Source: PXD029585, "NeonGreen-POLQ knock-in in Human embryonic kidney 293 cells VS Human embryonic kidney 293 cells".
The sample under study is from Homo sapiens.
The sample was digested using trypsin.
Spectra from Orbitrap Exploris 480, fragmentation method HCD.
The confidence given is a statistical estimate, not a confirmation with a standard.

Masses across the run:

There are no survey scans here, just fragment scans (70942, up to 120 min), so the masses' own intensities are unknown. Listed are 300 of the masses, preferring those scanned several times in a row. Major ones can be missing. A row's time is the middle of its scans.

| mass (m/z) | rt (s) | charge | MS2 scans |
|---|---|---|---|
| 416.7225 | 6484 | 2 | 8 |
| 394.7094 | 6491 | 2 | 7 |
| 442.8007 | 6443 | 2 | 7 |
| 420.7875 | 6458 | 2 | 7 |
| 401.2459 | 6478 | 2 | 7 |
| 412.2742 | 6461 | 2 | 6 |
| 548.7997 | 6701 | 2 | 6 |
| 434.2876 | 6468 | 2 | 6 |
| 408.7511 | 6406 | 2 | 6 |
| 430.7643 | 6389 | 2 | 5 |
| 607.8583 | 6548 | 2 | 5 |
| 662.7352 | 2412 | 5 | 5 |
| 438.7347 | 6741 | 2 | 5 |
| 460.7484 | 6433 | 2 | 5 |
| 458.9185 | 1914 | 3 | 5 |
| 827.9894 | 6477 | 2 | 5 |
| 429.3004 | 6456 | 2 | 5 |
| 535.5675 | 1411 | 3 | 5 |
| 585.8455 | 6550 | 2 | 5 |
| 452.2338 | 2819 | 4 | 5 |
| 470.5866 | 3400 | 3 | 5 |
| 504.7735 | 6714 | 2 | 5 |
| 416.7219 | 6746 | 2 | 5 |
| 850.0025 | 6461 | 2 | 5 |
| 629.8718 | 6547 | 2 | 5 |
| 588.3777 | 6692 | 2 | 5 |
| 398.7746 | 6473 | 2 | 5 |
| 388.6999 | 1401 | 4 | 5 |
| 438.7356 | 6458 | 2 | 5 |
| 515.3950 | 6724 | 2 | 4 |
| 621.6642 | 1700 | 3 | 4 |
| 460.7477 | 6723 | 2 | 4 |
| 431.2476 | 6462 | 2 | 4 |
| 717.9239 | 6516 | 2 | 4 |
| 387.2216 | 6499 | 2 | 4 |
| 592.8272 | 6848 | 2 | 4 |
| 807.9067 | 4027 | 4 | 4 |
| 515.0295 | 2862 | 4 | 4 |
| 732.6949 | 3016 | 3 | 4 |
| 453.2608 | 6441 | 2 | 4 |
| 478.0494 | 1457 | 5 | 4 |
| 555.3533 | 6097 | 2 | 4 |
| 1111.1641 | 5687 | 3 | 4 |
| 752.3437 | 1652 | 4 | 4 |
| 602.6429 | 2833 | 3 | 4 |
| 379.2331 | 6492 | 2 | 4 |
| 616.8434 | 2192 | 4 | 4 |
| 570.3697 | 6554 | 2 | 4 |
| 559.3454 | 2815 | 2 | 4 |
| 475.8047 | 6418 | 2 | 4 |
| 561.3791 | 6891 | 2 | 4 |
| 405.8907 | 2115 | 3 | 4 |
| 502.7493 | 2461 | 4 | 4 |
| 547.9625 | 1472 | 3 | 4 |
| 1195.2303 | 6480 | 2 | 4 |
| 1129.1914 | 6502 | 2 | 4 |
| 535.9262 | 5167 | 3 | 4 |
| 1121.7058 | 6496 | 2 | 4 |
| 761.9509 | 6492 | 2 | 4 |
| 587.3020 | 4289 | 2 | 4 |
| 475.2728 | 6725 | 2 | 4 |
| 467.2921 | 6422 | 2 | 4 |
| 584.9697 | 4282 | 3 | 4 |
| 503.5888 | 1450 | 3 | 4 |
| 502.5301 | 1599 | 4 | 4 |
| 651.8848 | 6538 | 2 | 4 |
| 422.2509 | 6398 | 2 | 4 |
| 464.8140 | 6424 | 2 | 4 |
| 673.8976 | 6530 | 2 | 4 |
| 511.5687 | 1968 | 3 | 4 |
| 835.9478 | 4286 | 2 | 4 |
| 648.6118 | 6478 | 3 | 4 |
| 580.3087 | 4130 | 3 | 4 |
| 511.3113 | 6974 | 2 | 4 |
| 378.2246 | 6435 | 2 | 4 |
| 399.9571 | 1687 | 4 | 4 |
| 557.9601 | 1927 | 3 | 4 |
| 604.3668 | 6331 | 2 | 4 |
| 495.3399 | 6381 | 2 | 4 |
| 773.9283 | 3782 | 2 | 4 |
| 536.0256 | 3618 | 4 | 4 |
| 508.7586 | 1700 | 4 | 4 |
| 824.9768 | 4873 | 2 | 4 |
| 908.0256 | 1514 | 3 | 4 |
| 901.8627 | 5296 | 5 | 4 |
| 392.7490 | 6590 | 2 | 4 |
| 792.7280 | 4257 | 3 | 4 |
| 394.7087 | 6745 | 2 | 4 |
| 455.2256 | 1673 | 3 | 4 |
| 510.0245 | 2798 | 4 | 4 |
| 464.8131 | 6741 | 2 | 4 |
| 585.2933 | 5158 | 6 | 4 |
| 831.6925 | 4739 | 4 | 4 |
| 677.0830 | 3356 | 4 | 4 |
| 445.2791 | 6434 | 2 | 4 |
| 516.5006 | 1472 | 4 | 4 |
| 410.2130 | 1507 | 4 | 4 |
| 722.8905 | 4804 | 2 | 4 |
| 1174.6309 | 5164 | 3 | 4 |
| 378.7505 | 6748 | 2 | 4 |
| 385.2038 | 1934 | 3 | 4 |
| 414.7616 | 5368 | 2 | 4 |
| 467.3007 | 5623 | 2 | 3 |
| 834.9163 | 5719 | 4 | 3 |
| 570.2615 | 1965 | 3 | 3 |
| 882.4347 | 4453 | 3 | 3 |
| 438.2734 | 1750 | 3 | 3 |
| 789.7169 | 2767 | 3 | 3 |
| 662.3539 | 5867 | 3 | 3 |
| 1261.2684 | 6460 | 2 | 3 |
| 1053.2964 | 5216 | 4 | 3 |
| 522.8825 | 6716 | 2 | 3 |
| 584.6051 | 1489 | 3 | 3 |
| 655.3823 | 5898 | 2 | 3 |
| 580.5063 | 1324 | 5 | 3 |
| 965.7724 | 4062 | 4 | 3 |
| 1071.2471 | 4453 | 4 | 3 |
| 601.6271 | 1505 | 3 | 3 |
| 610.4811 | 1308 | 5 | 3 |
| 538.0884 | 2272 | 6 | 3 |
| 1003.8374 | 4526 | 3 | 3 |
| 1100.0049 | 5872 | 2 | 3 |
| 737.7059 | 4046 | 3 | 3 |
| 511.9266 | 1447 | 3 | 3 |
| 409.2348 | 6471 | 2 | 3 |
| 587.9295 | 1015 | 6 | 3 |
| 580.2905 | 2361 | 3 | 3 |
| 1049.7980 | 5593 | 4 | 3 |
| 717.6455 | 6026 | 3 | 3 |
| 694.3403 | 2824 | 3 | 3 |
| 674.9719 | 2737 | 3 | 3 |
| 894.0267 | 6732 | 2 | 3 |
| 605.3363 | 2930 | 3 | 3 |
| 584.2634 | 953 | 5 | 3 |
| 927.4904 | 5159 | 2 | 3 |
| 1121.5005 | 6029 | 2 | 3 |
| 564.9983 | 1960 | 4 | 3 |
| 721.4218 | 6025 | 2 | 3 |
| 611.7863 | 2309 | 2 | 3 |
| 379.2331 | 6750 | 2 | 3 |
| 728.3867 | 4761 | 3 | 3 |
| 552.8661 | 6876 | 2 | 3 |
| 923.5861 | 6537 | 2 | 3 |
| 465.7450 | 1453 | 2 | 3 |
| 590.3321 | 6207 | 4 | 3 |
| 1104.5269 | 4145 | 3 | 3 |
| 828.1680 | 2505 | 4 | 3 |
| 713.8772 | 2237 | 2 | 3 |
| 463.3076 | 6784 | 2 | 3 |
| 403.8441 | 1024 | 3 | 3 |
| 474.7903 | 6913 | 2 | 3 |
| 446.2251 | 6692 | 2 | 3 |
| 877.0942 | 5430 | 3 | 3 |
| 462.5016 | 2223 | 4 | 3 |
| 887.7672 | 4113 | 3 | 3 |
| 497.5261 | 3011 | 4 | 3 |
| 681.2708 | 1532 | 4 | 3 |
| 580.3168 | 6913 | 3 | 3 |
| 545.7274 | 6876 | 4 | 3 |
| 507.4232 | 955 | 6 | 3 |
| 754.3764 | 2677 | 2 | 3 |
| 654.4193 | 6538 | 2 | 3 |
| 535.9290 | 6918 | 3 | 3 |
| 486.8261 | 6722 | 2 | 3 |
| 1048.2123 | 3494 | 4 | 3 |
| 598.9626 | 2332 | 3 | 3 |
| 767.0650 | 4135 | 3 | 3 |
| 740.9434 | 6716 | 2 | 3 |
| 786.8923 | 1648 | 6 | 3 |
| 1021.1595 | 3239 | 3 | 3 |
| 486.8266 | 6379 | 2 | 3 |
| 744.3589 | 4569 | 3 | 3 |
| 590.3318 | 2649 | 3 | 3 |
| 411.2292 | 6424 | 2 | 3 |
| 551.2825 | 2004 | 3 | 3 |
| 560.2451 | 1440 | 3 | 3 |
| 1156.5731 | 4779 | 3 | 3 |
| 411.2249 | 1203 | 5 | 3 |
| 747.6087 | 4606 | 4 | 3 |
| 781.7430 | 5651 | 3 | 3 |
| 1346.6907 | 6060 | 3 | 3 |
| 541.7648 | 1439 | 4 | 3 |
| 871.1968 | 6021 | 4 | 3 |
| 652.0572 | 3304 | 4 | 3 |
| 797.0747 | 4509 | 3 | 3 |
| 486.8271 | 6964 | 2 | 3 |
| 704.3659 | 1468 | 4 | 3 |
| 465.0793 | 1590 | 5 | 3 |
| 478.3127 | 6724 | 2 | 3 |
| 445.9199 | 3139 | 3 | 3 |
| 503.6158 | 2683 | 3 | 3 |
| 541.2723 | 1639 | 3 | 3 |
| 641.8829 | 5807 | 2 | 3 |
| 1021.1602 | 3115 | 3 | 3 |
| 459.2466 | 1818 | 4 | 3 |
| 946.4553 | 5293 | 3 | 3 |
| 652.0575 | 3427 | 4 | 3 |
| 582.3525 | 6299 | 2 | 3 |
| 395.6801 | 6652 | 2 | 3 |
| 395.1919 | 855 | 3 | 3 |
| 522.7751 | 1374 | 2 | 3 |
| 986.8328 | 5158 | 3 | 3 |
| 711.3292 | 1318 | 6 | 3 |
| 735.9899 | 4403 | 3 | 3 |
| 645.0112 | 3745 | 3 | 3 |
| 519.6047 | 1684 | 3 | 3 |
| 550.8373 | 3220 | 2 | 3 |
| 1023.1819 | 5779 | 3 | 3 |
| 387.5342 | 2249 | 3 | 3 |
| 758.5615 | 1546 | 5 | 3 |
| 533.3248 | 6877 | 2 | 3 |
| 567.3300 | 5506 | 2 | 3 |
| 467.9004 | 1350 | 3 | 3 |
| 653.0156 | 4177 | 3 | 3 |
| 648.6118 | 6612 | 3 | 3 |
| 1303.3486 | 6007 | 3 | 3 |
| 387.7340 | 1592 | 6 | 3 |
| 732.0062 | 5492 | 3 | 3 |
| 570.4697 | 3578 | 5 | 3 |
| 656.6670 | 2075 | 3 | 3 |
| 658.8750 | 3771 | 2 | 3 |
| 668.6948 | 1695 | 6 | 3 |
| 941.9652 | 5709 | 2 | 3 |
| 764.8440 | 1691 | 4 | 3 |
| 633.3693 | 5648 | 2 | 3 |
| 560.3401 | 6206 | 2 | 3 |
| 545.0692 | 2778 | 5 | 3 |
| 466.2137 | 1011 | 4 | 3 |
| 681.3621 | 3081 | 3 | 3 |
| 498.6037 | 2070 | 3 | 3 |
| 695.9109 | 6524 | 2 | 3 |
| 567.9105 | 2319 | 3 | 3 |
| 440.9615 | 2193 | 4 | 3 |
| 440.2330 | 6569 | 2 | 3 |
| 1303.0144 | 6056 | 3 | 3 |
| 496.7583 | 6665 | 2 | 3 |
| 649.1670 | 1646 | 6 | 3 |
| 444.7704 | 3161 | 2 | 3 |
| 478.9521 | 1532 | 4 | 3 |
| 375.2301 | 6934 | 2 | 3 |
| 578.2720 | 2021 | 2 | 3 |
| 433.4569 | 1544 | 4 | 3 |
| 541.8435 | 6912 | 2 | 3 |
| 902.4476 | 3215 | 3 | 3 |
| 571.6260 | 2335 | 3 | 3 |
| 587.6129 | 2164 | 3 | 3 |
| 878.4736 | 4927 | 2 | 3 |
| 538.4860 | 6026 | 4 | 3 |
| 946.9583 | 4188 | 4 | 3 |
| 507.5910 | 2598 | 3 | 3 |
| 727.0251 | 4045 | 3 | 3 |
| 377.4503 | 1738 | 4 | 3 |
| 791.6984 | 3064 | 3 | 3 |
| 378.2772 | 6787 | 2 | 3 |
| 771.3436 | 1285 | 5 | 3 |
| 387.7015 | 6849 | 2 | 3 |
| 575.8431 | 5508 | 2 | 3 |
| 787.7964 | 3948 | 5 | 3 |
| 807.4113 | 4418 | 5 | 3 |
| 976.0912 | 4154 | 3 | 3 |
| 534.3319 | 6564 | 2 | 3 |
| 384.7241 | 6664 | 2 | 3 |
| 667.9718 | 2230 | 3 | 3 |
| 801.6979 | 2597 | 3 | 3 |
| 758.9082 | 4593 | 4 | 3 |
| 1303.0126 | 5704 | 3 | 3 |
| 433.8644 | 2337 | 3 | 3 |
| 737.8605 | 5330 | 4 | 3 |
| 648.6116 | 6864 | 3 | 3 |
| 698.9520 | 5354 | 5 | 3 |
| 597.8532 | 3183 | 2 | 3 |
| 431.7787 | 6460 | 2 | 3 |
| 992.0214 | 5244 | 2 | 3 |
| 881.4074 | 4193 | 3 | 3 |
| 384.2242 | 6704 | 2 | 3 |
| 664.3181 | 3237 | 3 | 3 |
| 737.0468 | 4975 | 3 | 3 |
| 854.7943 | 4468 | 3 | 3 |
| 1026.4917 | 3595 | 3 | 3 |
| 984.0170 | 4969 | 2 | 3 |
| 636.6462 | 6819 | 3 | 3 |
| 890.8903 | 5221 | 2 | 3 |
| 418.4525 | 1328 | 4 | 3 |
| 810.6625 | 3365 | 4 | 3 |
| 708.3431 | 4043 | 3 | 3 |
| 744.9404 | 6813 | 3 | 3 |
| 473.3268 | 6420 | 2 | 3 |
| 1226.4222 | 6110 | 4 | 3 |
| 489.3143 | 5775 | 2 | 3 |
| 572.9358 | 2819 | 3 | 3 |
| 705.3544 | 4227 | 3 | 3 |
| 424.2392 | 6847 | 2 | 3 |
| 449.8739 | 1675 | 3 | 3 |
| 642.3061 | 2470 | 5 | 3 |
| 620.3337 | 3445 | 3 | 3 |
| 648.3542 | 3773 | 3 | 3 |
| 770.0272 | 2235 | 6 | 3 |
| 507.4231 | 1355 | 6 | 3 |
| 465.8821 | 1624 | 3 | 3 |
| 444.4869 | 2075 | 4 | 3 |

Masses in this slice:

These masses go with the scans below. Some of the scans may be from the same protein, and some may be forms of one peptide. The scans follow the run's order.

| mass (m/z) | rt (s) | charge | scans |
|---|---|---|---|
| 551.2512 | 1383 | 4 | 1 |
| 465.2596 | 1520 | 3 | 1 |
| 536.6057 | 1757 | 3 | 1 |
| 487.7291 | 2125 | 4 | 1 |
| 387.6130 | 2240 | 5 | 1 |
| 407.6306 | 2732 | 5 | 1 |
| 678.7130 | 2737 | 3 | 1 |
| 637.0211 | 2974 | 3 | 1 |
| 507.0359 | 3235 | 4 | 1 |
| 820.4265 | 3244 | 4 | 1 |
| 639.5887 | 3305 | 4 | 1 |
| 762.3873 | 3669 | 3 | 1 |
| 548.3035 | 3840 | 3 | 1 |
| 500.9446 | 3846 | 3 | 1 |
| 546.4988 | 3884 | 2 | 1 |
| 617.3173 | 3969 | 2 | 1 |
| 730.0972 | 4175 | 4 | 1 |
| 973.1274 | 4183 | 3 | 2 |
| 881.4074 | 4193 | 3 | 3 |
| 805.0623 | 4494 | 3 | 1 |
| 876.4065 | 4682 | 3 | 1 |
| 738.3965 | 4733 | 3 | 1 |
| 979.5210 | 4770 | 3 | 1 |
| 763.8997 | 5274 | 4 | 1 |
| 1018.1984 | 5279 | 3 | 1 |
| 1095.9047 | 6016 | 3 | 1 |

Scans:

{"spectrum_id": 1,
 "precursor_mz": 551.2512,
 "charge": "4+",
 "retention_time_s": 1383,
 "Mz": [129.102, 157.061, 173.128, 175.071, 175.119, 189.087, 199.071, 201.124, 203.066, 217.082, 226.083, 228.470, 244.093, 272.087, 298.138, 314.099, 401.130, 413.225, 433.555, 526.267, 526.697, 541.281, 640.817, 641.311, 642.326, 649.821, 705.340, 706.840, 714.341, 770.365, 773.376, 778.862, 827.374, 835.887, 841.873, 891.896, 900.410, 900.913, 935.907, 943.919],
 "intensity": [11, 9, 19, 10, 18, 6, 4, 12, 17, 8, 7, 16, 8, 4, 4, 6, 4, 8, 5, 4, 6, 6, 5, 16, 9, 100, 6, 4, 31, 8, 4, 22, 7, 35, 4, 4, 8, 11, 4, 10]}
Peak identities: 173.128 -> a2, 175.071 -> SD-CO internal, 175.119 -> y1, 189.087 -> SE-CO internal, 199.071 -> SE-H2O internal, 201.124 -> b2, 203.066 -> SD internal, 217.082 -> SE internal, 226.083 -> EN-H2O internal, 244.093 -> EN internal, 298.138 -> b3-H2O, 413.225 -> y3, 433.555 -> y11^3+, 541.281 -> y4, 640.817 -> y11-H2O^2+, 641.311 -> y11-NH3^2+, 642.326 -> y5, 649.821 -> y11^2+, 705.340 -> y12-H2O^2+, 714.341 -> y12^2+, 770.365 -> y13-NH3^2+, 773.376 -> y6, 778.862 -> y13^2+, 827.374 -> y14-NH3^2+, 835.887 -> y14^2+, 891.896 -> y15-NH3^2+, 900.410 -> y15^2+, 900.913 -> y15^2+ M+1, 943.919 -> y16^2+
Call: LSDSENEEPSRGQMTQTHR
Conf.: high
Alternative assignments: none
Source protein: E3 ubiquitin-protein ligase RNF169 (RNF169, Q8NCN4)

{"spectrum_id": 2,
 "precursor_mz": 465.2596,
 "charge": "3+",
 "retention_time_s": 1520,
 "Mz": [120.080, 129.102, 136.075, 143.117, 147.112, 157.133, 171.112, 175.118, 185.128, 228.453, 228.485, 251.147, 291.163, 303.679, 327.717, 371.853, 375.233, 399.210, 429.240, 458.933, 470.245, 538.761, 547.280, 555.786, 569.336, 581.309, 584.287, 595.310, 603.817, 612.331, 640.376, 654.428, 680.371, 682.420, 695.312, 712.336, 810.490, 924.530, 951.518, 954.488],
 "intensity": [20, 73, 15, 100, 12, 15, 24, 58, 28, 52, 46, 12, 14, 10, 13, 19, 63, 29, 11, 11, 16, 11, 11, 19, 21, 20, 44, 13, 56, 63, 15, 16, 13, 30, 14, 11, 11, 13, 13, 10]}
Peak identities: 143.117 -> a2, 171.112 -> b2, 175.118 -> y1, 399.210 -> y3, 470.245 -> y4, 547.280 -> y9-NH3^2+, 555.786 -> y9^2+, 569.336 -> b5, 584.287 -> y5, 603.817 -> y10-NH3^2+, 612.331 -> y10^2+, 654.428 -> a6, 682.420 -> b6, 695.312 -> y6-NH3, 712.336 -> y6, 810.490 -> b7, 924.530 -> b8, 954.488 -> y8
Call: AVIREIQNASHR
Conf.: high
Alternative assignments: none
Source protein: Endoplasmic reticulum transmembrane helix translocase (ATP13A1, Q9HD20)

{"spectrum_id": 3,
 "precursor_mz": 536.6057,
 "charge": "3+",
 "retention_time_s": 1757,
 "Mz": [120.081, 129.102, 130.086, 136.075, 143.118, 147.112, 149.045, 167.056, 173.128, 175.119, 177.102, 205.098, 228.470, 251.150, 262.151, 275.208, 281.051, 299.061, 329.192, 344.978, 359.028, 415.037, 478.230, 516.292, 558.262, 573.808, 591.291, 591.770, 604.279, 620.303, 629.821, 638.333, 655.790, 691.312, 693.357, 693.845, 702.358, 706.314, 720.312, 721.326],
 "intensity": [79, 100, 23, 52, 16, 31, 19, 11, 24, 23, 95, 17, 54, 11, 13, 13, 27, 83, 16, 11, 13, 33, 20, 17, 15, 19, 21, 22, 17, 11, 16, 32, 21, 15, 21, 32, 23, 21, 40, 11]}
Peak identities: 120.081 -> Imm-F, 129.102 -> y1-H2O, 130.086 -> y1-NH3, 147.112 -> y1, 177.102 -> a2, 205.098 -> b2, 275.208 -> y2, 516.292 -> y9^2+, 558.262 -> b10-H2O^2+, 573.808 -> y10^2+, 629.821 -> y11-NH3^2+, 638.333 -> y11^2+, 693.357 -> y12-H2O^2+, 693.845 -> y12-NH3^2+, 702.358 -> y12^2+
Call: GFQEDSEIRAAEKK
Conf.: fairly high
Alternative assignments: none
Source protein: Endoplasmic reticulum transmembrane helix translocase (ATP13A1, Q9HD20)

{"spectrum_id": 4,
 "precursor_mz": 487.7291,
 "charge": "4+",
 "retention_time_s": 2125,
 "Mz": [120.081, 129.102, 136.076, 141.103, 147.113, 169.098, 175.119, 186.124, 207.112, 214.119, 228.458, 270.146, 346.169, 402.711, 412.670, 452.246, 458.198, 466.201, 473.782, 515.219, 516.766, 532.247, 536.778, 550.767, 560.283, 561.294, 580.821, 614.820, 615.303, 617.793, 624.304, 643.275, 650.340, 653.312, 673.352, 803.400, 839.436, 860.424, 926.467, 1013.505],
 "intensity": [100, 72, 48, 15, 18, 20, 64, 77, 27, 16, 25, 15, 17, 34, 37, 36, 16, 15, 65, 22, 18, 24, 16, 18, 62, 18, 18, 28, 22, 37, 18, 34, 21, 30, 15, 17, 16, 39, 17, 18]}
Peak identities: 175.119 -> y1, 346.169 -> y6^2+, 402.711 -> y7^2+, 452.246 -> y8^2+, 458.198 -> b4, 515.219 -> b5, 516.766 -> y9^2+, 560.283 -> y10^2+, 617.793 -> y11^2+, 643.275 -> b6, 653.312 -> y12^2+
Call: ARDDGQADSEVLGECARR
Conf.: high
Alternative assignments: none
Source protein: E3 ubiquitin-protein ligase RNF169 (RNF169, Q8NCN4)

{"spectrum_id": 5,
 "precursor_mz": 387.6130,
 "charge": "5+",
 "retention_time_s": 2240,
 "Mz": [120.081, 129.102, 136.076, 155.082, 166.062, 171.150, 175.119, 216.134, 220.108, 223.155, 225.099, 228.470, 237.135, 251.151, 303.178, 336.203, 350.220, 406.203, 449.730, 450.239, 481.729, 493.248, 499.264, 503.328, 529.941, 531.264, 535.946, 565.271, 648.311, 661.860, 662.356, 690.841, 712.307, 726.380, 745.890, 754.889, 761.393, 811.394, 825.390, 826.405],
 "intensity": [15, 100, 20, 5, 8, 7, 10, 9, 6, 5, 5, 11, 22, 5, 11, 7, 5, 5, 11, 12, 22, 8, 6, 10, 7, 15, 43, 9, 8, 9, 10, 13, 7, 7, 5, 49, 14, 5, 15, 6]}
Peak identities: 129.102 -> y1-H2O, 136.076 -> Imm-Y, 503.328 -> y4, 535.946 -> y13^3+, 661.860 -> y10^2+, 662.356 -> y10^2+ M+1, 726.380 -> y11^2+, 745.890 -> y12-H2O^2+, 754.889 -> y12^2+
Call: LSKPGELREEYESLRK
Conf.: fairly high
Alternative assignments: none
Source protein: E3 ubiquitin-protein ligase RNF169 (RNF169, Q8NCN4)
Probably co-isolated: VVHIM(+15.99)DFQR (3+, m/z 387.53): 175.119 -> y1, 303.178 -> y2, 336.203 -> b3, 565.271 -> y4, 712.307 -> y5, 825.390 -> y6

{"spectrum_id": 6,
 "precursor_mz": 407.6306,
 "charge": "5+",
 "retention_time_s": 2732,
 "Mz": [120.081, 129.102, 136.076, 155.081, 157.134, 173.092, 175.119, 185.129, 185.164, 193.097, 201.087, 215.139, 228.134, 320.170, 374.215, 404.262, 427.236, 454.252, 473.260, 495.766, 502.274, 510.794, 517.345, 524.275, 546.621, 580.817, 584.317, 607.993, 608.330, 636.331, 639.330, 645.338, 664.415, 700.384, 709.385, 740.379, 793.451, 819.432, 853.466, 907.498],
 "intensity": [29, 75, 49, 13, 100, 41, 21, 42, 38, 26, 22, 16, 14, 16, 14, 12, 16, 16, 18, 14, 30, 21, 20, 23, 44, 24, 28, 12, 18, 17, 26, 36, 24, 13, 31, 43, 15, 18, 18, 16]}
Peak identities: 136.076 -> Imm-Y, 157.134 -> LA-CO internal, 175.119 -> y1, 185.129 -> LA internal, 185.164 -> a2, 215.139 -> LT internal, 320.170 -> y5^2+, 374.215 -> y3, 427.236 -> y7^2+, 473.260 -> y12^3+, 495.766 -> y8^2+, 502.274 -> y4, 524.275 -> y9^2+, 546.621 -> y14^3+, 580.817 -> y10^2+, 584.317 -> y15^3+, 607.993 -> y16^3+, 608.330 -> y16^3+ M+1, 636.331 -> y11-H2O^2+, 639.330 -> y5, 645.338 -> y11^2+, 700.384 -> y12-H2O^2+, 709.385 -> y12^2+, 740.379 -> y6, 819.432 -> y14^2+, 853.466 -> y7
Call: VLALGYKELGHLTHQQAR
Conf.: high
Alternative assignments: none
Source protein: Endoplasmic reticulum transmembrane helix translocase (ATP13A1, Q9HD20)

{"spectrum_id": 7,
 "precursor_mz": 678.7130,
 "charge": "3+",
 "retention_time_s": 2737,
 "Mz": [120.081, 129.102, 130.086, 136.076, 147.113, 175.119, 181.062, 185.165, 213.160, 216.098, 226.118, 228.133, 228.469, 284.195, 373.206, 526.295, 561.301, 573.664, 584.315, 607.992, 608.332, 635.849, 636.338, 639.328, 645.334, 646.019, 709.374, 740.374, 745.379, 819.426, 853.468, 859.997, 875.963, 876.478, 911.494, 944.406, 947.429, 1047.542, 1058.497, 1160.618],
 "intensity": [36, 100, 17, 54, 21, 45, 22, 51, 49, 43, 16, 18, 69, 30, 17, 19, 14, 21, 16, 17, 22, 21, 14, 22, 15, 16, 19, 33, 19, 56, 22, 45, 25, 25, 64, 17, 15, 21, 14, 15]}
Same neutral mass as scan 6, at another charge and at about the same time. Recurring here: that scan's y5, y6, y7, y11^2+, y12^2+, y14^2+, y15^3+ and y16^3+.
Peak identities: 136.076 -> Imm-Y, 175.119 -> y1, 185.165 -> a2, 213.160 -> b2, 284.195 -> b3, 584.315 -> y15^3+, 607.992 -> y16^3+, 608.332 -> y16^3+ M+1, 636.338 -> y11-H2O^2+, 639.328 -> y5, 645.334 -> y11^2+, 709.374 -> y12^2+, 740.374 -> y6, 819.426 -> y14^2+, 853.468 -> y7, 875.963 -> y15^2+, 911.494 -> y16^2+, 1047.542 -> y9, 1160.618 -> y10
Call: VLALGYKELGHLTHQQAR
Conf.: high
Alternative assignments: none
Source protein: Endoplasmic reticulum transmembrane helix translocase (ATP13A1, Q9HD20)

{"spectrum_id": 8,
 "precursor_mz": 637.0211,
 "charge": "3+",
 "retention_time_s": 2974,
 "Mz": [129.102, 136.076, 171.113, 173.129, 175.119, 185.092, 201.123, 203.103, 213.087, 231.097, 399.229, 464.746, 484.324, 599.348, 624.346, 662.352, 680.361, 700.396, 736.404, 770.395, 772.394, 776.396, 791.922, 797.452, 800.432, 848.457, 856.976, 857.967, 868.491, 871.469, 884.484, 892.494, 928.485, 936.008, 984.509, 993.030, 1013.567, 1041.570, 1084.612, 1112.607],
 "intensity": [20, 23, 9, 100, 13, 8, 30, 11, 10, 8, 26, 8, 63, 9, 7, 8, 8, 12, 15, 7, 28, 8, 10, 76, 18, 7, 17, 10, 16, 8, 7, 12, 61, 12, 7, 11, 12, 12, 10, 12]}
Peak identities: 171.113 -> GL internal, 175.119 -> y1, 185.092 -> DP-CO internal, 213.087 -> DP internal, 399.229 -> y7^2+, 464.746 -> b9^2+, 484.324 -> y4, 599.348 -> y5, 700.396 -> y6, 772.394 -> b7, 797.452 -> y7, 868.491 -> y8, 871.469 -> b8, 928.485 -> b9, 1041.570 -> b10, 1084.612 -> a11, 1112.607 -> b11
Call: LRQTSGEVGLAPTDPVLR
Conf.: high
Alternative assignments: none
Source protein: E3 ubiquitin-protein ligase RNF169 (RNF169, Q8NCN4)

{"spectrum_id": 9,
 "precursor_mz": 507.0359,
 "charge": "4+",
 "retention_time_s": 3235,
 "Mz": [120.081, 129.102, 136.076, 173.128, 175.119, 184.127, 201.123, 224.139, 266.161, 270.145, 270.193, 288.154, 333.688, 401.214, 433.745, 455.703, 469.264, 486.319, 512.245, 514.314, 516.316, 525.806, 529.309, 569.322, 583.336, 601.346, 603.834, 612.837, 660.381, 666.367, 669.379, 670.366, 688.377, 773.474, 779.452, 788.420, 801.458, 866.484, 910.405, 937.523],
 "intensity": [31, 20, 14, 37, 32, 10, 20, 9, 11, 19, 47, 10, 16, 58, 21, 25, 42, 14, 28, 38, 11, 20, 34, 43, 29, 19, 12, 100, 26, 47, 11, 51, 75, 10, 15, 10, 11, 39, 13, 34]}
Peak identities: 120.081 -> Imm-F, 173.128 -> SL-CO internal, 175.119 -> y1, 184.127 -> b3^2+, 201.123 -> SL internal, 266.161 -> HK internal, 270.145 -> SSL-H2O internal, 270.193 -> b2, 288.154 -> SSL internal, 333.688 -> y5^2+, 401.214 -> y3, 433.745 -> y7^2+, 469.264 -> y8^2+, 486.319 -> a4, 514.314 -> b4, 525.806 -> y9^2+, 529.309 -> y4, 569.322 -> y10^2+, 583.336 -> b5-H2O, 601.346 -> b5, 603.834 -> y11-H2O^2+, 612.837 -> y11^2+, 660.381 -> y12-H2O^2+, 666.367 -> y5, 669.379 -> y12^2+, 670.366 -> b6-H2O, 688.377 -> b6, 779.452 -> y6, 801.458 -> b7, 866.484 -> y7, 937.523 -> y8
Call: RLPFSSLSSLASLHKPER
Conf.: high
Alternative assignments: none
Source protein: E3 ubiquitin-protein ligase RNF169 (RNF169, Q8NCN4)

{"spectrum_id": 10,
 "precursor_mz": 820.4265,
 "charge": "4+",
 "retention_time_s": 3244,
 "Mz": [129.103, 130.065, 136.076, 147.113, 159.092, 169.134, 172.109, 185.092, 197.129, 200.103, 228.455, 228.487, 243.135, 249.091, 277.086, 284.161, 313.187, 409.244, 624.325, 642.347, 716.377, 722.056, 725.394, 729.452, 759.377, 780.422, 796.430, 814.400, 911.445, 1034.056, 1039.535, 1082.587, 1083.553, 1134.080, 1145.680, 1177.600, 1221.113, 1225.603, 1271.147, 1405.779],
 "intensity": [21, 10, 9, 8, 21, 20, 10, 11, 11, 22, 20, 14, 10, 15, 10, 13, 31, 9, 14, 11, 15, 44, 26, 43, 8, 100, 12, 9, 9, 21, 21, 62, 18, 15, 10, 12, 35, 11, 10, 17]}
Peak identities: 129.103 -> y1-H2O, 147.113 -> y1, 169.134 -> PV-CO internal, 172.109 -> a2, 185.092 -> SP internal, 197.129 -> PV internal, 200.103 -> b2, 243.135 -> LE internal, 284.161 -> SPV internal, 313.187 -> b3, 409.244 -> b4-NH3, 642.347 -> b6, 722.056 -> y20^3+, 729.452 -> y7, 1034.056 -> y19^2+, 1082.587 -> y20^2+, 1134.080 -> y21^2+, 1177.600 -> y22^2+, 1221.113 -> y23^2+, 1405.779 -> y13
Call: QAILESPVSSCPPELANHPDAQHKPGTILTK
Conf.: fairly high
Alternative assignments: none
Source protein: Probable ATP-dependent RNA helicase DDX23 (DDX23, Q9BUQ8)

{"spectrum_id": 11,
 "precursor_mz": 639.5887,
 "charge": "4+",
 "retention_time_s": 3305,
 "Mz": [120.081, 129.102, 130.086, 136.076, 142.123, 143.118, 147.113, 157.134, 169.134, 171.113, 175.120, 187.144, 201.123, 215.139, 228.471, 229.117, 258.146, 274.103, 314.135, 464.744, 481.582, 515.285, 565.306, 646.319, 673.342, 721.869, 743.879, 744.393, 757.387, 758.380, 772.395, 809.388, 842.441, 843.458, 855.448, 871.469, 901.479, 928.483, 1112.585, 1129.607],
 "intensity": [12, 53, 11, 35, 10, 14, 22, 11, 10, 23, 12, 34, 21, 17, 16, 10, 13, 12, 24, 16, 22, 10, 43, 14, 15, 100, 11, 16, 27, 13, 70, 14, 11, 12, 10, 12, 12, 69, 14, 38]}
Peak identities: 129.102 -> y1-H2O, 130.086 -> y1-NH3, 143.118 -> GL-CO internal, 147.113 -> y1, 171.113 -> GL internal, 201.123 -> EV-CO internal, 229.117 -> EV internal, 258.146 -> y2-NH3, 274.103 -> SGE internal, 314.135 -> PTD internal, 464.744 -> b9^2+, 481.582 -> y12^3+, 565.306 -> y9^2+, 673.342 -> y11^2+, 721.869 -> y12^2+, 757.387 -> y13^2+, 772.395 -> b7, 842.441 -> y15^2+, 871.469 -> b8, 928.483 -> b9, 1129.607 -> y9
Call: LRQTSGEVGLAPTDPVLREMEQK isolated at M+1
Conf.: fairly high
Alternative assignments: none
Source protein: E3 ubiquitin-protein ligase RNF169 (RNF169, Q8NCN4)

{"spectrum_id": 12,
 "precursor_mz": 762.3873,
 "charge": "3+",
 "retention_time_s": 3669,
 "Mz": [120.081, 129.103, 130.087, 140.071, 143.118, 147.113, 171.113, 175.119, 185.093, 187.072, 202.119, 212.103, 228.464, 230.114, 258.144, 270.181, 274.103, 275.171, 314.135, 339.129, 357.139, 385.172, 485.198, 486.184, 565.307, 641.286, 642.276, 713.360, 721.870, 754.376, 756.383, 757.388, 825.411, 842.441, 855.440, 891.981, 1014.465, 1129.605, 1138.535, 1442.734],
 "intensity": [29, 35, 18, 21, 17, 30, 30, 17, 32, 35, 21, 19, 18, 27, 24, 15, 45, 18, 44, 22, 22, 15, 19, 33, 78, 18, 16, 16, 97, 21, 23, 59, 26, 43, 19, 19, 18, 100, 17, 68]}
Peak identities: 129.103 -> y1-H2O, 130.087 -> y1-NH3, 143.118 -> GL-CO internal, 147.113 -> y1, 171.113 -> GL internal, 187.072 -> GE internal, 202.119 -> a2, 212.103 -> b2-H2O, 230.114 -> b2, 258.144 -> y2-NH3, 270.181 -> VGL internal, 274.103 -> SGE internal, 275.171 -> y2, 314.135 -> PTD internal, 357.139 -> b4-NH3, 385.172 -> APTD internal, 485.198 -> b5-H2O, 486.184 -> b5-NH3, 565.307 -> y9^2+, 641.286 -> b7-H2O, 642.276 -> b7-NH3, 713.360 -> y12-NH3^2+, 721.870 -> y12^2+, 754.376 -> b8-H2O, 756.383 -> p-H2O^3+, 757.388 -> y13^2+, 825.411 -> b9-H2O, 842.441 -> y15^2+, 891.981 -> y16^2+, 1129.605 -> y9, 1138.535 -> b12-H2O, 1442.734 -> y12
Call: QTSGEVGLAPTDPVLREMEQK
Conf.: fairly high
Alternative assignments: none
Source protein: E3 ubiquitin-protein ligase RNF169 (RNF169, Q8NCN4)

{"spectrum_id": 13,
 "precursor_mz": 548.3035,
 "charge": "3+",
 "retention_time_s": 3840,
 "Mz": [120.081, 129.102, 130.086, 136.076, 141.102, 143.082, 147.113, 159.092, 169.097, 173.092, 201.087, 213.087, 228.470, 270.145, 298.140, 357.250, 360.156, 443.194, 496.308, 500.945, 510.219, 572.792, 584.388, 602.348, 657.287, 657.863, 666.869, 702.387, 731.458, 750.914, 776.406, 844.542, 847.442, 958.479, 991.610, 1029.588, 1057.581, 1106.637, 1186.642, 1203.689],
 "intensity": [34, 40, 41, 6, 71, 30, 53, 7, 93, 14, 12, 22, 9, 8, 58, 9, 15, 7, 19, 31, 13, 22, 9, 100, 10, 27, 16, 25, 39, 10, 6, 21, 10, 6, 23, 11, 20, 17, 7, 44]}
Peak identities: 120.081 -> Imm-F, 129.102 -> y1-H2O, 130.086 -> y1-NH3, 141.102 -> AP-CO internal, 143.082 -> b2, 147.113 -> y1, 169.097 -> AP internal, 173.092 -> AE-CO internal, 201.087 -> AE internal, 213.087 -> PD internal, 298.140 -> PAE internal, 357.250 -> y3, 360.156 -> PDF internal, 496.308 -> y8^2+, 500.945 -> y13^3+, 510.219 -> PAEPD internal, 584.388 -> y5, 602.348 -> y10^2+, 657.287 -> PAEPDF internal, 657.863 -> y11-H2O^2+, 666.869 -> y11^2+, 702.387 -> y12^2+, 731.458 -> y6, 750.914 -> y13^2+, 776.406 -> PDFIFR internal, 844.542 -> y7, 991.610 -> y8, 1106.637 -> y9, 1203.689 -> y10
Call: AAPAEPDFIFRAPIK
Conf.: high
Alternative assignments: none
Source protein: E3 ubiquitin-protein ligase RNF169 (RNF169, Q8NCN4)

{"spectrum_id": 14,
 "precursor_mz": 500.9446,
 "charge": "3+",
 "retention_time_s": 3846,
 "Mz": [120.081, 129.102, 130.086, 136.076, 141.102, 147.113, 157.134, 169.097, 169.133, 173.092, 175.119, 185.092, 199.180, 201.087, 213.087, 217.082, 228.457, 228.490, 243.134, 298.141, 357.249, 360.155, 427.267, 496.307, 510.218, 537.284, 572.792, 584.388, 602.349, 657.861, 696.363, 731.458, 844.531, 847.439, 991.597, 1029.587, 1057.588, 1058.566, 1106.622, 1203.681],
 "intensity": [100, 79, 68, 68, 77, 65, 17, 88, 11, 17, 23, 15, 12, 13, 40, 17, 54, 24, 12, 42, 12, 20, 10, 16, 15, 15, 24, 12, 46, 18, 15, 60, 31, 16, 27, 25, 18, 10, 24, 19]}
Against scan 13, the neutral mass is about 142.08 Da lighter. Shared peaks include that scan's y5, y6, y7, y8, y8^2+, y9, y10 and y10^2+.
Peak identities: 120.081 -> Imm-F, 129.102 -> y1-H2O, 130.086 -> y1-NH3, 141.102 -> a2, 147.113 -> y1, 169.097 -> b2, 173.092 -> AE-CO internal, 185.092 -> PD-CO internal, 201.087 -> AE internal, 213.087 -> PD internal, 298.141 -> b3, 357.249 -> y3, 360.155 -> PDF internal, 496.307 -> y8^2+, 510.218 -> b5, 537.284 -> b9^2+, 572.792 -> b10^2+, 584.388 -> y5, 602.349 -> y10^2+, 657.861 -> y11-H2O^2+, 731.458 -> y6, 844.531 -> y7, 991.597 -> y8, 1106.622 -> y9, 1203.681 -> y10
Call: PAEPDFIFRAPIK
Conf.: high
Alternative assignments: none
Source protein: E3 ubiquitin-protein ligase RNF169 (RNF169, Q8NCN4)

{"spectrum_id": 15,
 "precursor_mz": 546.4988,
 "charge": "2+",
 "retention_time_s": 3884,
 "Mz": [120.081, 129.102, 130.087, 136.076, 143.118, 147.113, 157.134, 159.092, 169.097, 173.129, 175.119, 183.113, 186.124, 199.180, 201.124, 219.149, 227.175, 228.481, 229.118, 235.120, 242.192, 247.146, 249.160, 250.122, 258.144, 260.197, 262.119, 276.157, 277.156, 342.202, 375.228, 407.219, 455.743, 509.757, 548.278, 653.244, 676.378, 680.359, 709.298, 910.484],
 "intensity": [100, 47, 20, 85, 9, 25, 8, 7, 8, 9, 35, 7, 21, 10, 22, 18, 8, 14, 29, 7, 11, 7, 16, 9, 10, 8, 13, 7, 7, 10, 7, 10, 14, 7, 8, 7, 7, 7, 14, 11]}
Peak identities: -
Call: unknown

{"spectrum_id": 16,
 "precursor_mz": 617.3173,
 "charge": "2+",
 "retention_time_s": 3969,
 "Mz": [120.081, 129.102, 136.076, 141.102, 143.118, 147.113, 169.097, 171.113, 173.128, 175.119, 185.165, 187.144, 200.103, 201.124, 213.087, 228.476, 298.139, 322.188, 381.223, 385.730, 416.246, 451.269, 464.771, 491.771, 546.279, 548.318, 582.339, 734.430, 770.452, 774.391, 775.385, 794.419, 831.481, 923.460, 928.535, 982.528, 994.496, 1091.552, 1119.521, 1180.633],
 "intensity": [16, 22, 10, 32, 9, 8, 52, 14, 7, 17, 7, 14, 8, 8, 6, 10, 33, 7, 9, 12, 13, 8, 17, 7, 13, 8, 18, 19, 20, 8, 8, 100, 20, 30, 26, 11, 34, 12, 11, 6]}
Against scan 13, the neutral mass is about 409.27 Da lighter. Moved by the same mass, divided by the ion's charge: that scan's y5 to 175.119 (y1 here), y6 to 322.188 (y2 here), y8 to 582.339 (y4 here), y10 to 794.419 (y6 here), y13^2+ to 546.279 (y9^2+ here).
Peak identities: 120.081 -> Imm-F, 175.119 -> y1, 298.139 -> PAE internal, 322.188 -> y2, 546.279 -> y9^2+, 582.339 -> y4, 794.419 -> y6, 923.460 -> y7, 994.496 -> y8, 1091.552 -> y9
Call: AAPAEPDFIFR
Conf.: high
Alternative assignments: none
Source protein: E3 ubiquitin-protein ligase RNF169 (RNF169, Q8NCN4)
Probably co-isolated: AQGDSLLGLGDPSLLTPPPGAKPHK (4+, m/z 617.34): 147.113 -> y1, 200.103 -> b2, 381.223 -> y3, 734.430 -> y7, 831.481 -> y8, 928.535 -> y9

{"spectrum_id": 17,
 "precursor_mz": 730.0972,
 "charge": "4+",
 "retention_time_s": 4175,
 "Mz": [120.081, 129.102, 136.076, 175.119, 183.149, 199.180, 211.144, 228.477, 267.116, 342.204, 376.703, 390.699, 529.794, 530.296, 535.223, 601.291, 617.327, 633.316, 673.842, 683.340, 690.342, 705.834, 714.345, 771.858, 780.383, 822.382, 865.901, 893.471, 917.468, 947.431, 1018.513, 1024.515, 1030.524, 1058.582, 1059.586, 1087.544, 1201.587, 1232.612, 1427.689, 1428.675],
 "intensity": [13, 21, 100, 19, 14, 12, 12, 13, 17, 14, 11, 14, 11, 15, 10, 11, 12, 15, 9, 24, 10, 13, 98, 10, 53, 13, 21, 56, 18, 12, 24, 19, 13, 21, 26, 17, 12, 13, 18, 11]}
Peak identities: 120.081 -> Imm-F, 136.076 -> Imm-Y, 175.119 -> y1, 183.149 -> PI-CO internal, 211.144 -> PI internal, 390.699 -> b6^2+, 535.223 -> PENGH internal, 601.291 -> y10^2+, 633.316 -> y5, 683.340 -> b5, 705.834 -> y12-NH3^2+, 714.345 -> y12^2+, 771.858 -> y13^2+, 822.382 -> y14^2+, 865.901 -> y15^2+, 893.471 -> b7, 947.431 -> y16^2+, 1024.515 -> b8, 1030.524 -> y8, 1087.544 -> y9, 1201.587 -> y10, 1427.689 -> y12
Call: YKVEYPIMYSTDPENGHIFNCIQR
Conf.: high
Alternative assignments: none
Source protein: Glutathione S-transferase 3, mitochondrial (MGST3, O14880)

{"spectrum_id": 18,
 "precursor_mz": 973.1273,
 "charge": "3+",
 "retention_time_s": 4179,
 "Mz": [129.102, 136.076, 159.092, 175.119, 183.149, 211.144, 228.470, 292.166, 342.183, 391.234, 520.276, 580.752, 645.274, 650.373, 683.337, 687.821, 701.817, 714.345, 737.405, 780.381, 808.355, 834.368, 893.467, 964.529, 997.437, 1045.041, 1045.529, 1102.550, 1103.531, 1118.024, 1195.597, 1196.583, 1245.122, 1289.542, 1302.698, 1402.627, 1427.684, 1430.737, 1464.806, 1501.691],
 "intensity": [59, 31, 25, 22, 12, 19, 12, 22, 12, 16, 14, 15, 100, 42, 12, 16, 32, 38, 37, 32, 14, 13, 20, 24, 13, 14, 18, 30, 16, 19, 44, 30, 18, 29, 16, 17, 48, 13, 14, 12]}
Same neutral mass as scan 17, in a different charge state and at about the same time. Recurring here: scan 17's b5, b7, y1, y12 and y12^2+.
Peak identities: 136.076 -> Imm-Y, 175.119 -> y1, 292.166 -> b2, 342.183 -> PIM internal, 391.234 -> b3, 520.276 -> b4, 683.337 -> b5, 714.345 -> y12^2+, 893.467 -> b7, 1118.024 -> y19^2+, 1427.684 -> y12
Call: YKVEYPIMYSTDPENGHIFNCIQR
Conf.: fairly high
Alternative assignments: none
Source protein: Glutathione S-transferase 3, mitochondrial (MGST3, O14880)

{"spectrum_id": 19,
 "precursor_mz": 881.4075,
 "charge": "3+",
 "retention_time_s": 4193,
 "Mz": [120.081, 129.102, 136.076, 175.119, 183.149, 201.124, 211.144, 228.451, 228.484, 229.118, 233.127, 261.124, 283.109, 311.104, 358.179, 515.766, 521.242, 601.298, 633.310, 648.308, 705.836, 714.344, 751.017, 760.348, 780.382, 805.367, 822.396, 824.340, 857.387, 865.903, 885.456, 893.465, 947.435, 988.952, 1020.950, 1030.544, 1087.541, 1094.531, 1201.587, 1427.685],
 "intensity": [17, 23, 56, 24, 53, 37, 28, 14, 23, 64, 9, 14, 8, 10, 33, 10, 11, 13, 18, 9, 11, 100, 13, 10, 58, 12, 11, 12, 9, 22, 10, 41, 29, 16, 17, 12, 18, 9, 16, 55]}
Relative to scan 17, the neutral mass is about 275.16 Da lighter. Recurring here: that scan's y5, y9, y10, y10^2+, y12, y12^2+, y15^2+ and y16^2+.
Peak identities: 120.081 -> Imm-F, 136.076 -> Imm-Y, 175.119 -> y1, 183.149 -> PI-CO internal, 201.124 -> a2, 211.144 -> PI internal, 229.118 -> b2, 233.127 -> YP-CO internal, 261.124 -> YP internal, 283.109 -> M(+15.99)Y-CO internal, 311.104 -> M(+15.99)Y internal, 358.179 -> PIM(+15.99) internal, 515.766 -> y8^2+, 521.242 -> YPIM(+15.99) internal, 601.298 -> y10^2+, 633.310 -> y5, 648.308 -> PENGHI internal, 705.836 -> y12-NH3^2+, 714.344 -> y12^2+, 751.017 -> y19^3+, 780.382 -> y6, 805.367 -> y20^3+, 857.387 -> y15-NH3^2+, 865.903 -> y15^2+, 893.465 -> y7, 947.435 -> y16^2+, 988.952 -> y17-CH4SO^2+, 1020.950 -> y17^2+, 1087.541 -> y9, 1201.587 -> y10, 1427.685 -> y12
Call: VEYPIM(+15.99)YSTDPENGHIFNCIQR
Conf.: high
Alternative assignments: none
Source protein: Glutathione S-transferase 3, mitochondrial (MGST3, O14880)

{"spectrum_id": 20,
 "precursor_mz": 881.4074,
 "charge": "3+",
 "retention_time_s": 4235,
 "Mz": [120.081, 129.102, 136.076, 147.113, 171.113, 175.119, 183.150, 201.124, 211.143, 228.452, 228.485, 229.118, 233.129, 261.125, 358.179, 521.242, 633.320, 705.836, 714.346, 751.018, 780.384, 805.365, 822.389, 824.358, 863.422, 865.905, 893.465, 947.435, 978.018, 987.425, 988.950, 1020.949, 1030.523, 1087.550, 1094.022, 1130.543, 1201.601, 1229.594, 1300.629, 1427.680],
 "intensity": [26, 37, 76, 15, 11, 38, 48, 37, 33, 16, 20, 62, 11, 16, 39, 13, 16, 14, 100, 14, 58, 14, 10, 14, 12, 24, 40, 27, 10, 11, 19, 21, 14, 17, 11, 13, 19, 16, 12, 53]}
Same precursor as scan 19. The peaks in common include scan 19's y10, y12, y12^2+, y15^2+, y16^2+, y17^2+, y19^3+ and y20^3+.
Peak identities: 120.081 -> Imm-F, 136.076 -> Imm-Y, 175.119 -> y1, 183.150 -> PI-CO internal, 201.124 -> a2, 211.143 -> PI internal, 229.118 -> b2, 233.129 -> YP-CO internal, 261.125 -> YP internal, 358.179 -> PIM(+15.99) internal, 521.242 -> YPIM(+15.99) internal, 633.320 -> y5, 705.836 -> y12-NH3^2+, 714.346 -> y12^2+, 751.018 -> y19^3+, 780.384 -> y6, 805.365 -> y20^3+, 822.389 -> y14^2+, 865.905 -> y15^2+, 893.465 -> y7, 947.435 -> y16^2+, 988.950 -> y17-CH4SO^2+, 1020.949 -> y17^2+, 1030.523 -> y8, 1087.550 -> y9, 1201.601 -> y10, 1427.680 -> y12
Call: VEYPIM(+15.99)YSTDPENGHIFNCIQR
Conf.: high
Alternative assignments: none
Source protein: Glutathione S-transferase 3, mitochondrial (MGST3, O14880)

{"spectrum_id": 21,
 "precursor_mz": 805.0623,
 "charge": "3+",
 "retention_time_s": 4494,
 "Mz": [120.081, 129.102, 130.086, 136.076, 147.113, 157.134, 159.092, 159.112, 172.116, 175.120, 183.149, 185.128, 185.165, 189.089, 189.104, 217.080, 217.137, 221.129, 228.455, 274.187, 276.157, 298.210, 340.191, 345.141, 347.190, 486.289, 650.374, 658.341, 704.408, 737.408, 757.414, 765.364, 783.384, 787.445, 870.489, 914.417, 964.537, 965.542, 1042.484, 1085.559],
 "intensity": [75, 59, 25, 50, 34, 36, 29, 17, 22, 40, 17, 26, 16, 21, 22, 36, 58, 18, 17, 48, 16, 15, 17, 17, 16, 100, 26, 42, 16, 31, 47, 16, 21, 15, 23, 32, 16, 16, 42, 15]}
Peak identities: 129.102 -> y1-H2O, 130.086 -> y1-NH3, 147.113 -> y1, 157.134 -> a2, 185.128 -> b2, 276.157 -> y2, 486.289 -> y4, 658.341 -> y6, 757.414 -> y7, 765.364 -> b8-H2O, 783.384 -> b8, 870.489 -> y8, 914.417 -> b9, 1042.484 -> b10
Call: ALASCHSLMQLDDGTLVGDPLEK
Conf.: fairly high
Alternative assignments: none
Source protein: Endoplasmic reticulum transmembrane helix translocase (ATP13A1, Q9HD20)

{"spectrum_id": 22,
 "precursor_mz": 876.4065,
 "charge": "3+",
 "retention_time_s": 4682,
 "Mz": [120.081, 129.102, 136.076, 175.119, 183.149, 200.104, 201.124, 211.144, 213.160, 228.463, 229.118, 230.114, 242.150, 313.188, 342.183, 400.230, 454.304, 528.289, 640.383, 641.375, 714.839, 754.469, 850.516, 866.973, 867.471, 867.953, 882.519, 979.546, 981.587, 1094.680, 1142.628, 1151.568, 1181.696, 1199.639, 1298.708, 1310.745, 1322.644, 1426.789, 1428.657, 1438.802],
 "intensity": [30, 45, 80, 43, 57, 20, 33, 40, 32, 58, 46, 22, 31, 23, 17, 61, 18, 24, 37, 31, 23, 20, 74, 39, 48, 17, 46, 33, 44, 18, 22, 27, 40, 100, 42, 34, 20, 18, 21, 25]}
Peak identities: 120.081 -> Imm-F, 136.076 -> Imm-Y, 175.119 -> y1, 201.124 -> a2, 229.118 -> b2, 714.839 -> y12^2+, 1428.657 -> y12
Call: VEYPIMYSTDPEN(+0.98)GHIFNCIQR
Conf.: very low
Alternative assignments: VEYPIMYSTDPENGHIFN(+0.98)CIQR (very low)
Source protein: Glutathione S-transferase 3, mitochondrial (MGST3, O14880), if the peptide is right

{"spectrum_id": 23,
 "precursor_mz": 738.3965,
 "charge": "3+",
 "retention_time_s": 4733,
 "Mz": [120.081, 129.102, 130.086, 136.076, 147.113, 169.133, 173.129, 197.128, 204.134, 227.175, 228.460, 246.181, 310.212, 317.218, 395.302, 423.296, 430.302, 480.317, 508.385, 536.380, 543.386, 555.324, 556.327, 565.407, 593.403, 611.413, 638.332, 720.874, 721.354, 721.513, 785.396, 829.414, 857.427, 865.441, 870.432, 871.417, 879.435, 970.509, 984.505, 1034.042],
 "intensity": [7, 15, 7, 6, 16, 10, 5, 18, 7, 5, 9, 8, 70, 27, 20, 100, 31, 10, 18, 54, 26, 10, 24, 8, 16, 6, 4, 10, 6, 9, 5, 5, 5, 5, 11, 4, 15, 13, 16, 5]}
Peak identities: 129.102 -> y1-H2O, 130.086 -> y1-NH3, 147.113 -> y1, 246.181 -> y2, 720.874 -> b12^2+, 785.396 -> b13^2+, 870.432 -> b15-H2O^2+, 879.435 -> b15^2+, 984.505 -> b17^2+, 1034.042 -> b18^2+
Call: DRLSQVLRDLEDESTPIVK
Conf.: fairly high
Alternative assignments: none
Source protein: Endoplasmic reticulum transmembrane helix translocase (ATP13A1, Q9HD20)

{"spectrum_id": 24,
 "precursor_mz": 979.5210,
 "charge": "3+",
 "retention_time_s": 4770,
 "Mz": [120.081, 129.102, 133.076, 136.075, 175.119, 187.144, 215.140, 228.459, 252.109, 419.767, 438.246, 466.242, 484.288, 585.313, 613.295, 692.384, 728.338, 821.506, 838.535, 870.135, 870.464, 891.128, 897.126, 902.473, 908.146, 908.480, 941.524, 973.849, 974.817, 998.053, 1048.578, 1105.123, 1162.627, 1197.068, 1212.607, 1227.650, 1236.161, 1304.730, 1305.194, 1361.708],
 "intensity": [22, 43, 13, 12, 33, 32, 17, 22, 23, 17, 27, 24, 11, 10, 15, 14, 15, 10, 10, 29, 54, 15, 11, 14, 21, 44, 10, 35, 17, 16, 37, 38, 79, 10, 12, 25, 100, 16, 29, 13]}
Peak identities: 120.081 -> Imm-F, 175.119 -> y1, 187.144 -> a2, 215.140 -> b2, 252.109 -> NH internal, 419.767 -> y7^2+, 438.246 -> a4, 466.242 -> b4, 484.288 -> y8^2+, 692.384 -> y12^2+, 728.338 -> b6, 821.506 -> y7-NH3, 838.535 -> y7, 870.135 -> y23^3+, 870.464 -> y23^3+ M+1, 908.146 -> y24^3+, 908.480 -> y24^3+ M+1, 973.849 -> p-NH3^3+, 998.053 -> y18^2+, 1048.578 -> y19^2+, 1105.123 -> y20^2+, 1162.627 -> y21^2+, 1212.607 -> b11, 1227.650 -> y22-NH3^2+, 1236.161 -> y22^2+, 1361.708 -> y24^2+
Call: TLNHFDLTNGVLVESLSEEPLPSLRR
Conf.: fairly high
Alternative assignments: none
Source protein: E3 ubiquitin-protein ligase RNF169 (RNF169, Q8NCN4)

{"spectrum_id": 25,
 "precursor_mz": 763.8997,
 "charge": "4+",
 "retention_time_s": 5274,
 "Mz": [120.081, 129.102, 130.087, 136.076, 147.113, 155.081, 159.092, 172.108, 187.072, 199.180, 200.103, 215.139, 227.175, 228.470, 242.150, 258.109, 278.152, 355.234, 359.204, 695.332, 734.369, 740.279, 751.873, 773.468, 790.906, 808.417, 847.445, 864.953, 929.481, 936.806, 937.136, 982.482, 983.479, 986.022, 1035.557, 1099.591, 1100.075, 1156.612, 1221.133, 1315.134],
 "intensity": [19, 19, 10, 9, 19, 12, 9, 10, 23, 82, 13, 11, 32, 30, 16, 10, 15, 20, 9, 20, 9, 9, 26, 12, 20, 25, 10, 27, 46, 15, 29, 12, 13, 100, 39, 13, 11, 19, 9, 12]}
Peak identities: 120.081 -> Imm-F, 129.102 -> y1-H2O, 130.087 -> y1-NH3, 147.113 -> y1, 172.108 -> QA-CO internal, 187.072 -> GE internal, 199.180 -> a2, 200.103 -> QA internal, 227.175 -> b2, 242.150 -> LQ internal, 258.109 -> QE internal, 278.152 -> y2, 355.234 -> b3, 695.332 -> y11^2+, 751.873 -> y12^2+, 808.417 -> y13^2+, 864.953 -> y14^2+, 929.481 -> y15^2+, 983.479 -> b9, 986.022 -> y16^2+, 1035.557 -> y17^2+, 1099.591 -> y18^2+, 1156.612 -> y19^2+, 1221.133 -> y20^2+
Call: LLQAGEENQVLELLIHRDGEFQELMK
Conf.: high
Alternative assignments: none
Source protein: Mediator of RNA polymerase II transcription subunit 4 (MED4, Q9NPJ6)

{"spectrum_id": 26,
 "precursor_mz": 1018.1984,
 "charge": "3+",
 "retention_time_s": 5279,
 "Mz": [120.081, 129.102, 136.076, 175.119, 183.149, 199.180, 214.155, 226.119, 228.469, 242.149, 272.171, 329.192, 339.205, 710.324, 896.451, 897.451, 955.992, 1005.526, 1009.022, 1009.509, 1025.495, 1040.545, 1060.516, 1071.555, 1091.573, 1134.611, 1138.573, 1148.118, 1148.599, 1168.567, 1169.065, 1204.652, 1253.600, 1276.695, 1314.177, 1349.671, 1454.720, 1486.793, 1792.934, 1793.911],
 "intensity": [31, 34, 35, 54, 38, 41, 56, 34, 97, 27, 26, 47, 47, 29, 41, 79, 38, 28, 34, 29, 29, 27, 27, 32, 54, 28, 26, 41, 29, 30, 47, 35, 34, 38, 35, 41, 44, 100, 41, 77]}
Peak identities: 120.081 -> Imm-F, 129.102 -> y1-H2O, 199.180 -> a2, 1314.177 -> y22^2+, 1349.671 -> y23^2+
Call: LLQAGEENQVLELLIHRDGEFQELMK
Conf.: low
Alternative assignments: none
Source protein: Mediator of RNA polymerase II transcription subunit 4 (MED4, Q9NPJ6), if the peptide is right

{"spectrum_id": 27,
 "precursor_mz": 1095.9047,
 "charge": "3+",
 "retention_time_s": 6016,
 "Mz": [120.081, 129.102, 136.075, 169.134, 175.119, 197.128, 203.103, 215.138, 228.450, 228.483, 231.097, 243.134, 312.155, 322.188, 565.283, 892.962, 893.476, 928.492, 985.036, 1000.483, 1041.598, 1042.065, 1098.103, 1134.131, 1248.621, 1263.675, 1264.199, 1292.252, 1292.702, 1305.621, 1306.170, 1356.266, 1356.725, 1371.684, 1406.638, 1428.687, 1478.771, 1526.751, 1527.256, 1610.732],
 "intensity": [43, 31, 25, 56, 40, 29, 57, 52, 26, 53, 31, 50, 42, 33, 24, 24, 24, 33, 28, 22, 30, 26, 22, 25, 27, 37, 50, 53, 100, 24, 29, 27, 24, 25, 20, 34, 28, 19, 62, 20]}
Peak identities: 129.102 -> y1-H2O, 136.075 -> Imm-Y, 215.138 -> a2, 243.134 -> b2, 892.962 -> y15^2+, 928.492 -> y16^2+, 985.036 -> y17^2+, 1098.103 -> y19^2+, 1263.675 -> y22^2+
Call: IEESDQGPYAIILAPTRELAQQIEEETIK isolated at M+1
Conf.: low
Alternative assignments: none
Source protein: Probable ATP-dependent RNA helicase DDX23 (DDX23, Q9BUQ8), if the peptide is right

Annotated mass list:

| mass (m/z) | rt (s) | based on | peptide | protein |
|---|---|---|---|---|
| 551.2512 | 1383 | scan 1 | LSDSENEEPSRGQMTQTHR | RNF169 |
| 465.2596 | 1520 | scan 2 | AVIREIQNASHR | ATP13A1 |
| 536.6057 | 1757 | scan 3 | GFQEDSEIRAAEKK | ATP13A1 |
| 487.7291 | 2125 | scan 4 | ARDDGQADSEVLGECARR | RNF169 |
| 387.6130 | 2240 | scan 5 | LSKPGELREEYESLRK | RNF169 |
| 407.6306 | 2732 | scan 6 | VLALGYKELGHLTHQQAR | ATP13A1 |
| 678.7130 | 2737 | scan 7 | VLALGYKELGHLTHQQAR | ATP13A1 |
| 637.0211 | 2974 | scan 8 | LRQTSGEVGLAPTDPVLR | RNF169 |
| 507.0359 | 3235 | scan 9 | RLPFSSLSSLASLHKPER | RNF169 |
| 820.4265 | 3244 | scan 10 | QAILESPVSSCPPELANHPDAQHKPGTILTK | DDX23 |
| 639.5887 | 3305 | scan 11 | LRQTSGEVGLAPTDPVLREMEQK isolated at M+1 | RNF169 |
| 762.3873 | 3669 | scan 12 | QTSGEVGLAPTDPVLREMEQK | RNF169 |
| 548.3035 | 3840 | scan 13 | AAPAEPDFIFRAPIK | RNF169 |
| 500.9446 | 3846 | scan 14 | PAEPDFIFRAPIK | RNF169 |
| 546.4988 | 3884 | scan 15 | unassigned | - |
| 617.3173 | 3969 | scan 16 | AAPAEPDFIFR | RNF169 |
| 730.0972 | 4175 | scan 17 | YKVEYPIMYSTDPENGHIFNCIQR | MGST3 |
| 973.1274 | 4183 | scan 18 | YKVEYPIMYSTDPENGHIFNCIQR | MGST3 |
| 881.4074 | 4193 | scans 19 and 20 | VEYPIM(+15.99)YSTDPENGHIFNCIQR | MGST3 |
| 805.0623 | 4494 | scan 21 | ALASCHSLMQLDDGTLVGDPLEK | ATP13A1 |
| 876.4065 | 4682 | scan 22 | VEYPIMYSTDPEN(+0.98)GHIFNCIQR (only a guess) | MGST3, if the peptide is right |
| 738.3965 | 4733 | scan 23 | DRLSQVLRDLEDESTPIVK | ATP13A1 |
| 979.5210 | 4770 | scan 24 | TLNHFDLTNGVLVESLSEEPLPSLRR | RNF169 |
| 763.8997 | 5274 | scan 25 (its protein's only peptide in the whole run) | LLQAGEENQVLELLIHRDGEFQELMK | MED4 (rests on one peptide) |
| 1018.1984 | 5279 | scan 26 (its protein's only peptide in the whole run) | LLQAGEENQVLELLIHRDGEFQELMK (uncertain) | MED4, if the peptide is right (rests on one peptide) |
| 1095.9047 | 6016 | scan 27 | IEESDQGPYAIILAPTRELAQQIEEETIK isolated at M+1 (uncertain) | DDX23, if the peptide is right |

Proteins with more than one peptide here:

- Scans 1, 4, 5, 8, 9, 11, 12, 13, 14, 16 and 24: 11 peptides of E3 ubiquitin-protein ligase RNF169 (RNF169, Q8NCN4). These scans cover residues 118-135, 162-192, 246-264, 348-365, 595-620 and 640-662 of its 708 residues.
- Scans 2, 3, 6, 7, 21 and 23: 5 peptides of Endoplasmic reticulum transmembrane helix translocase (ATP13A1, Q9HD20). These scans cover residues 208-221, 570-592, 685-702, 731-742 and 932-950 of its 1204 residues.
- Scans 17, 18, 19 and 20: 2 peptides of Glutathione S-transferase 3, mitochondrial (MGST3, O14880). These scans cover residues 36-59 of its 152 residues. Scan 22 may belong here too.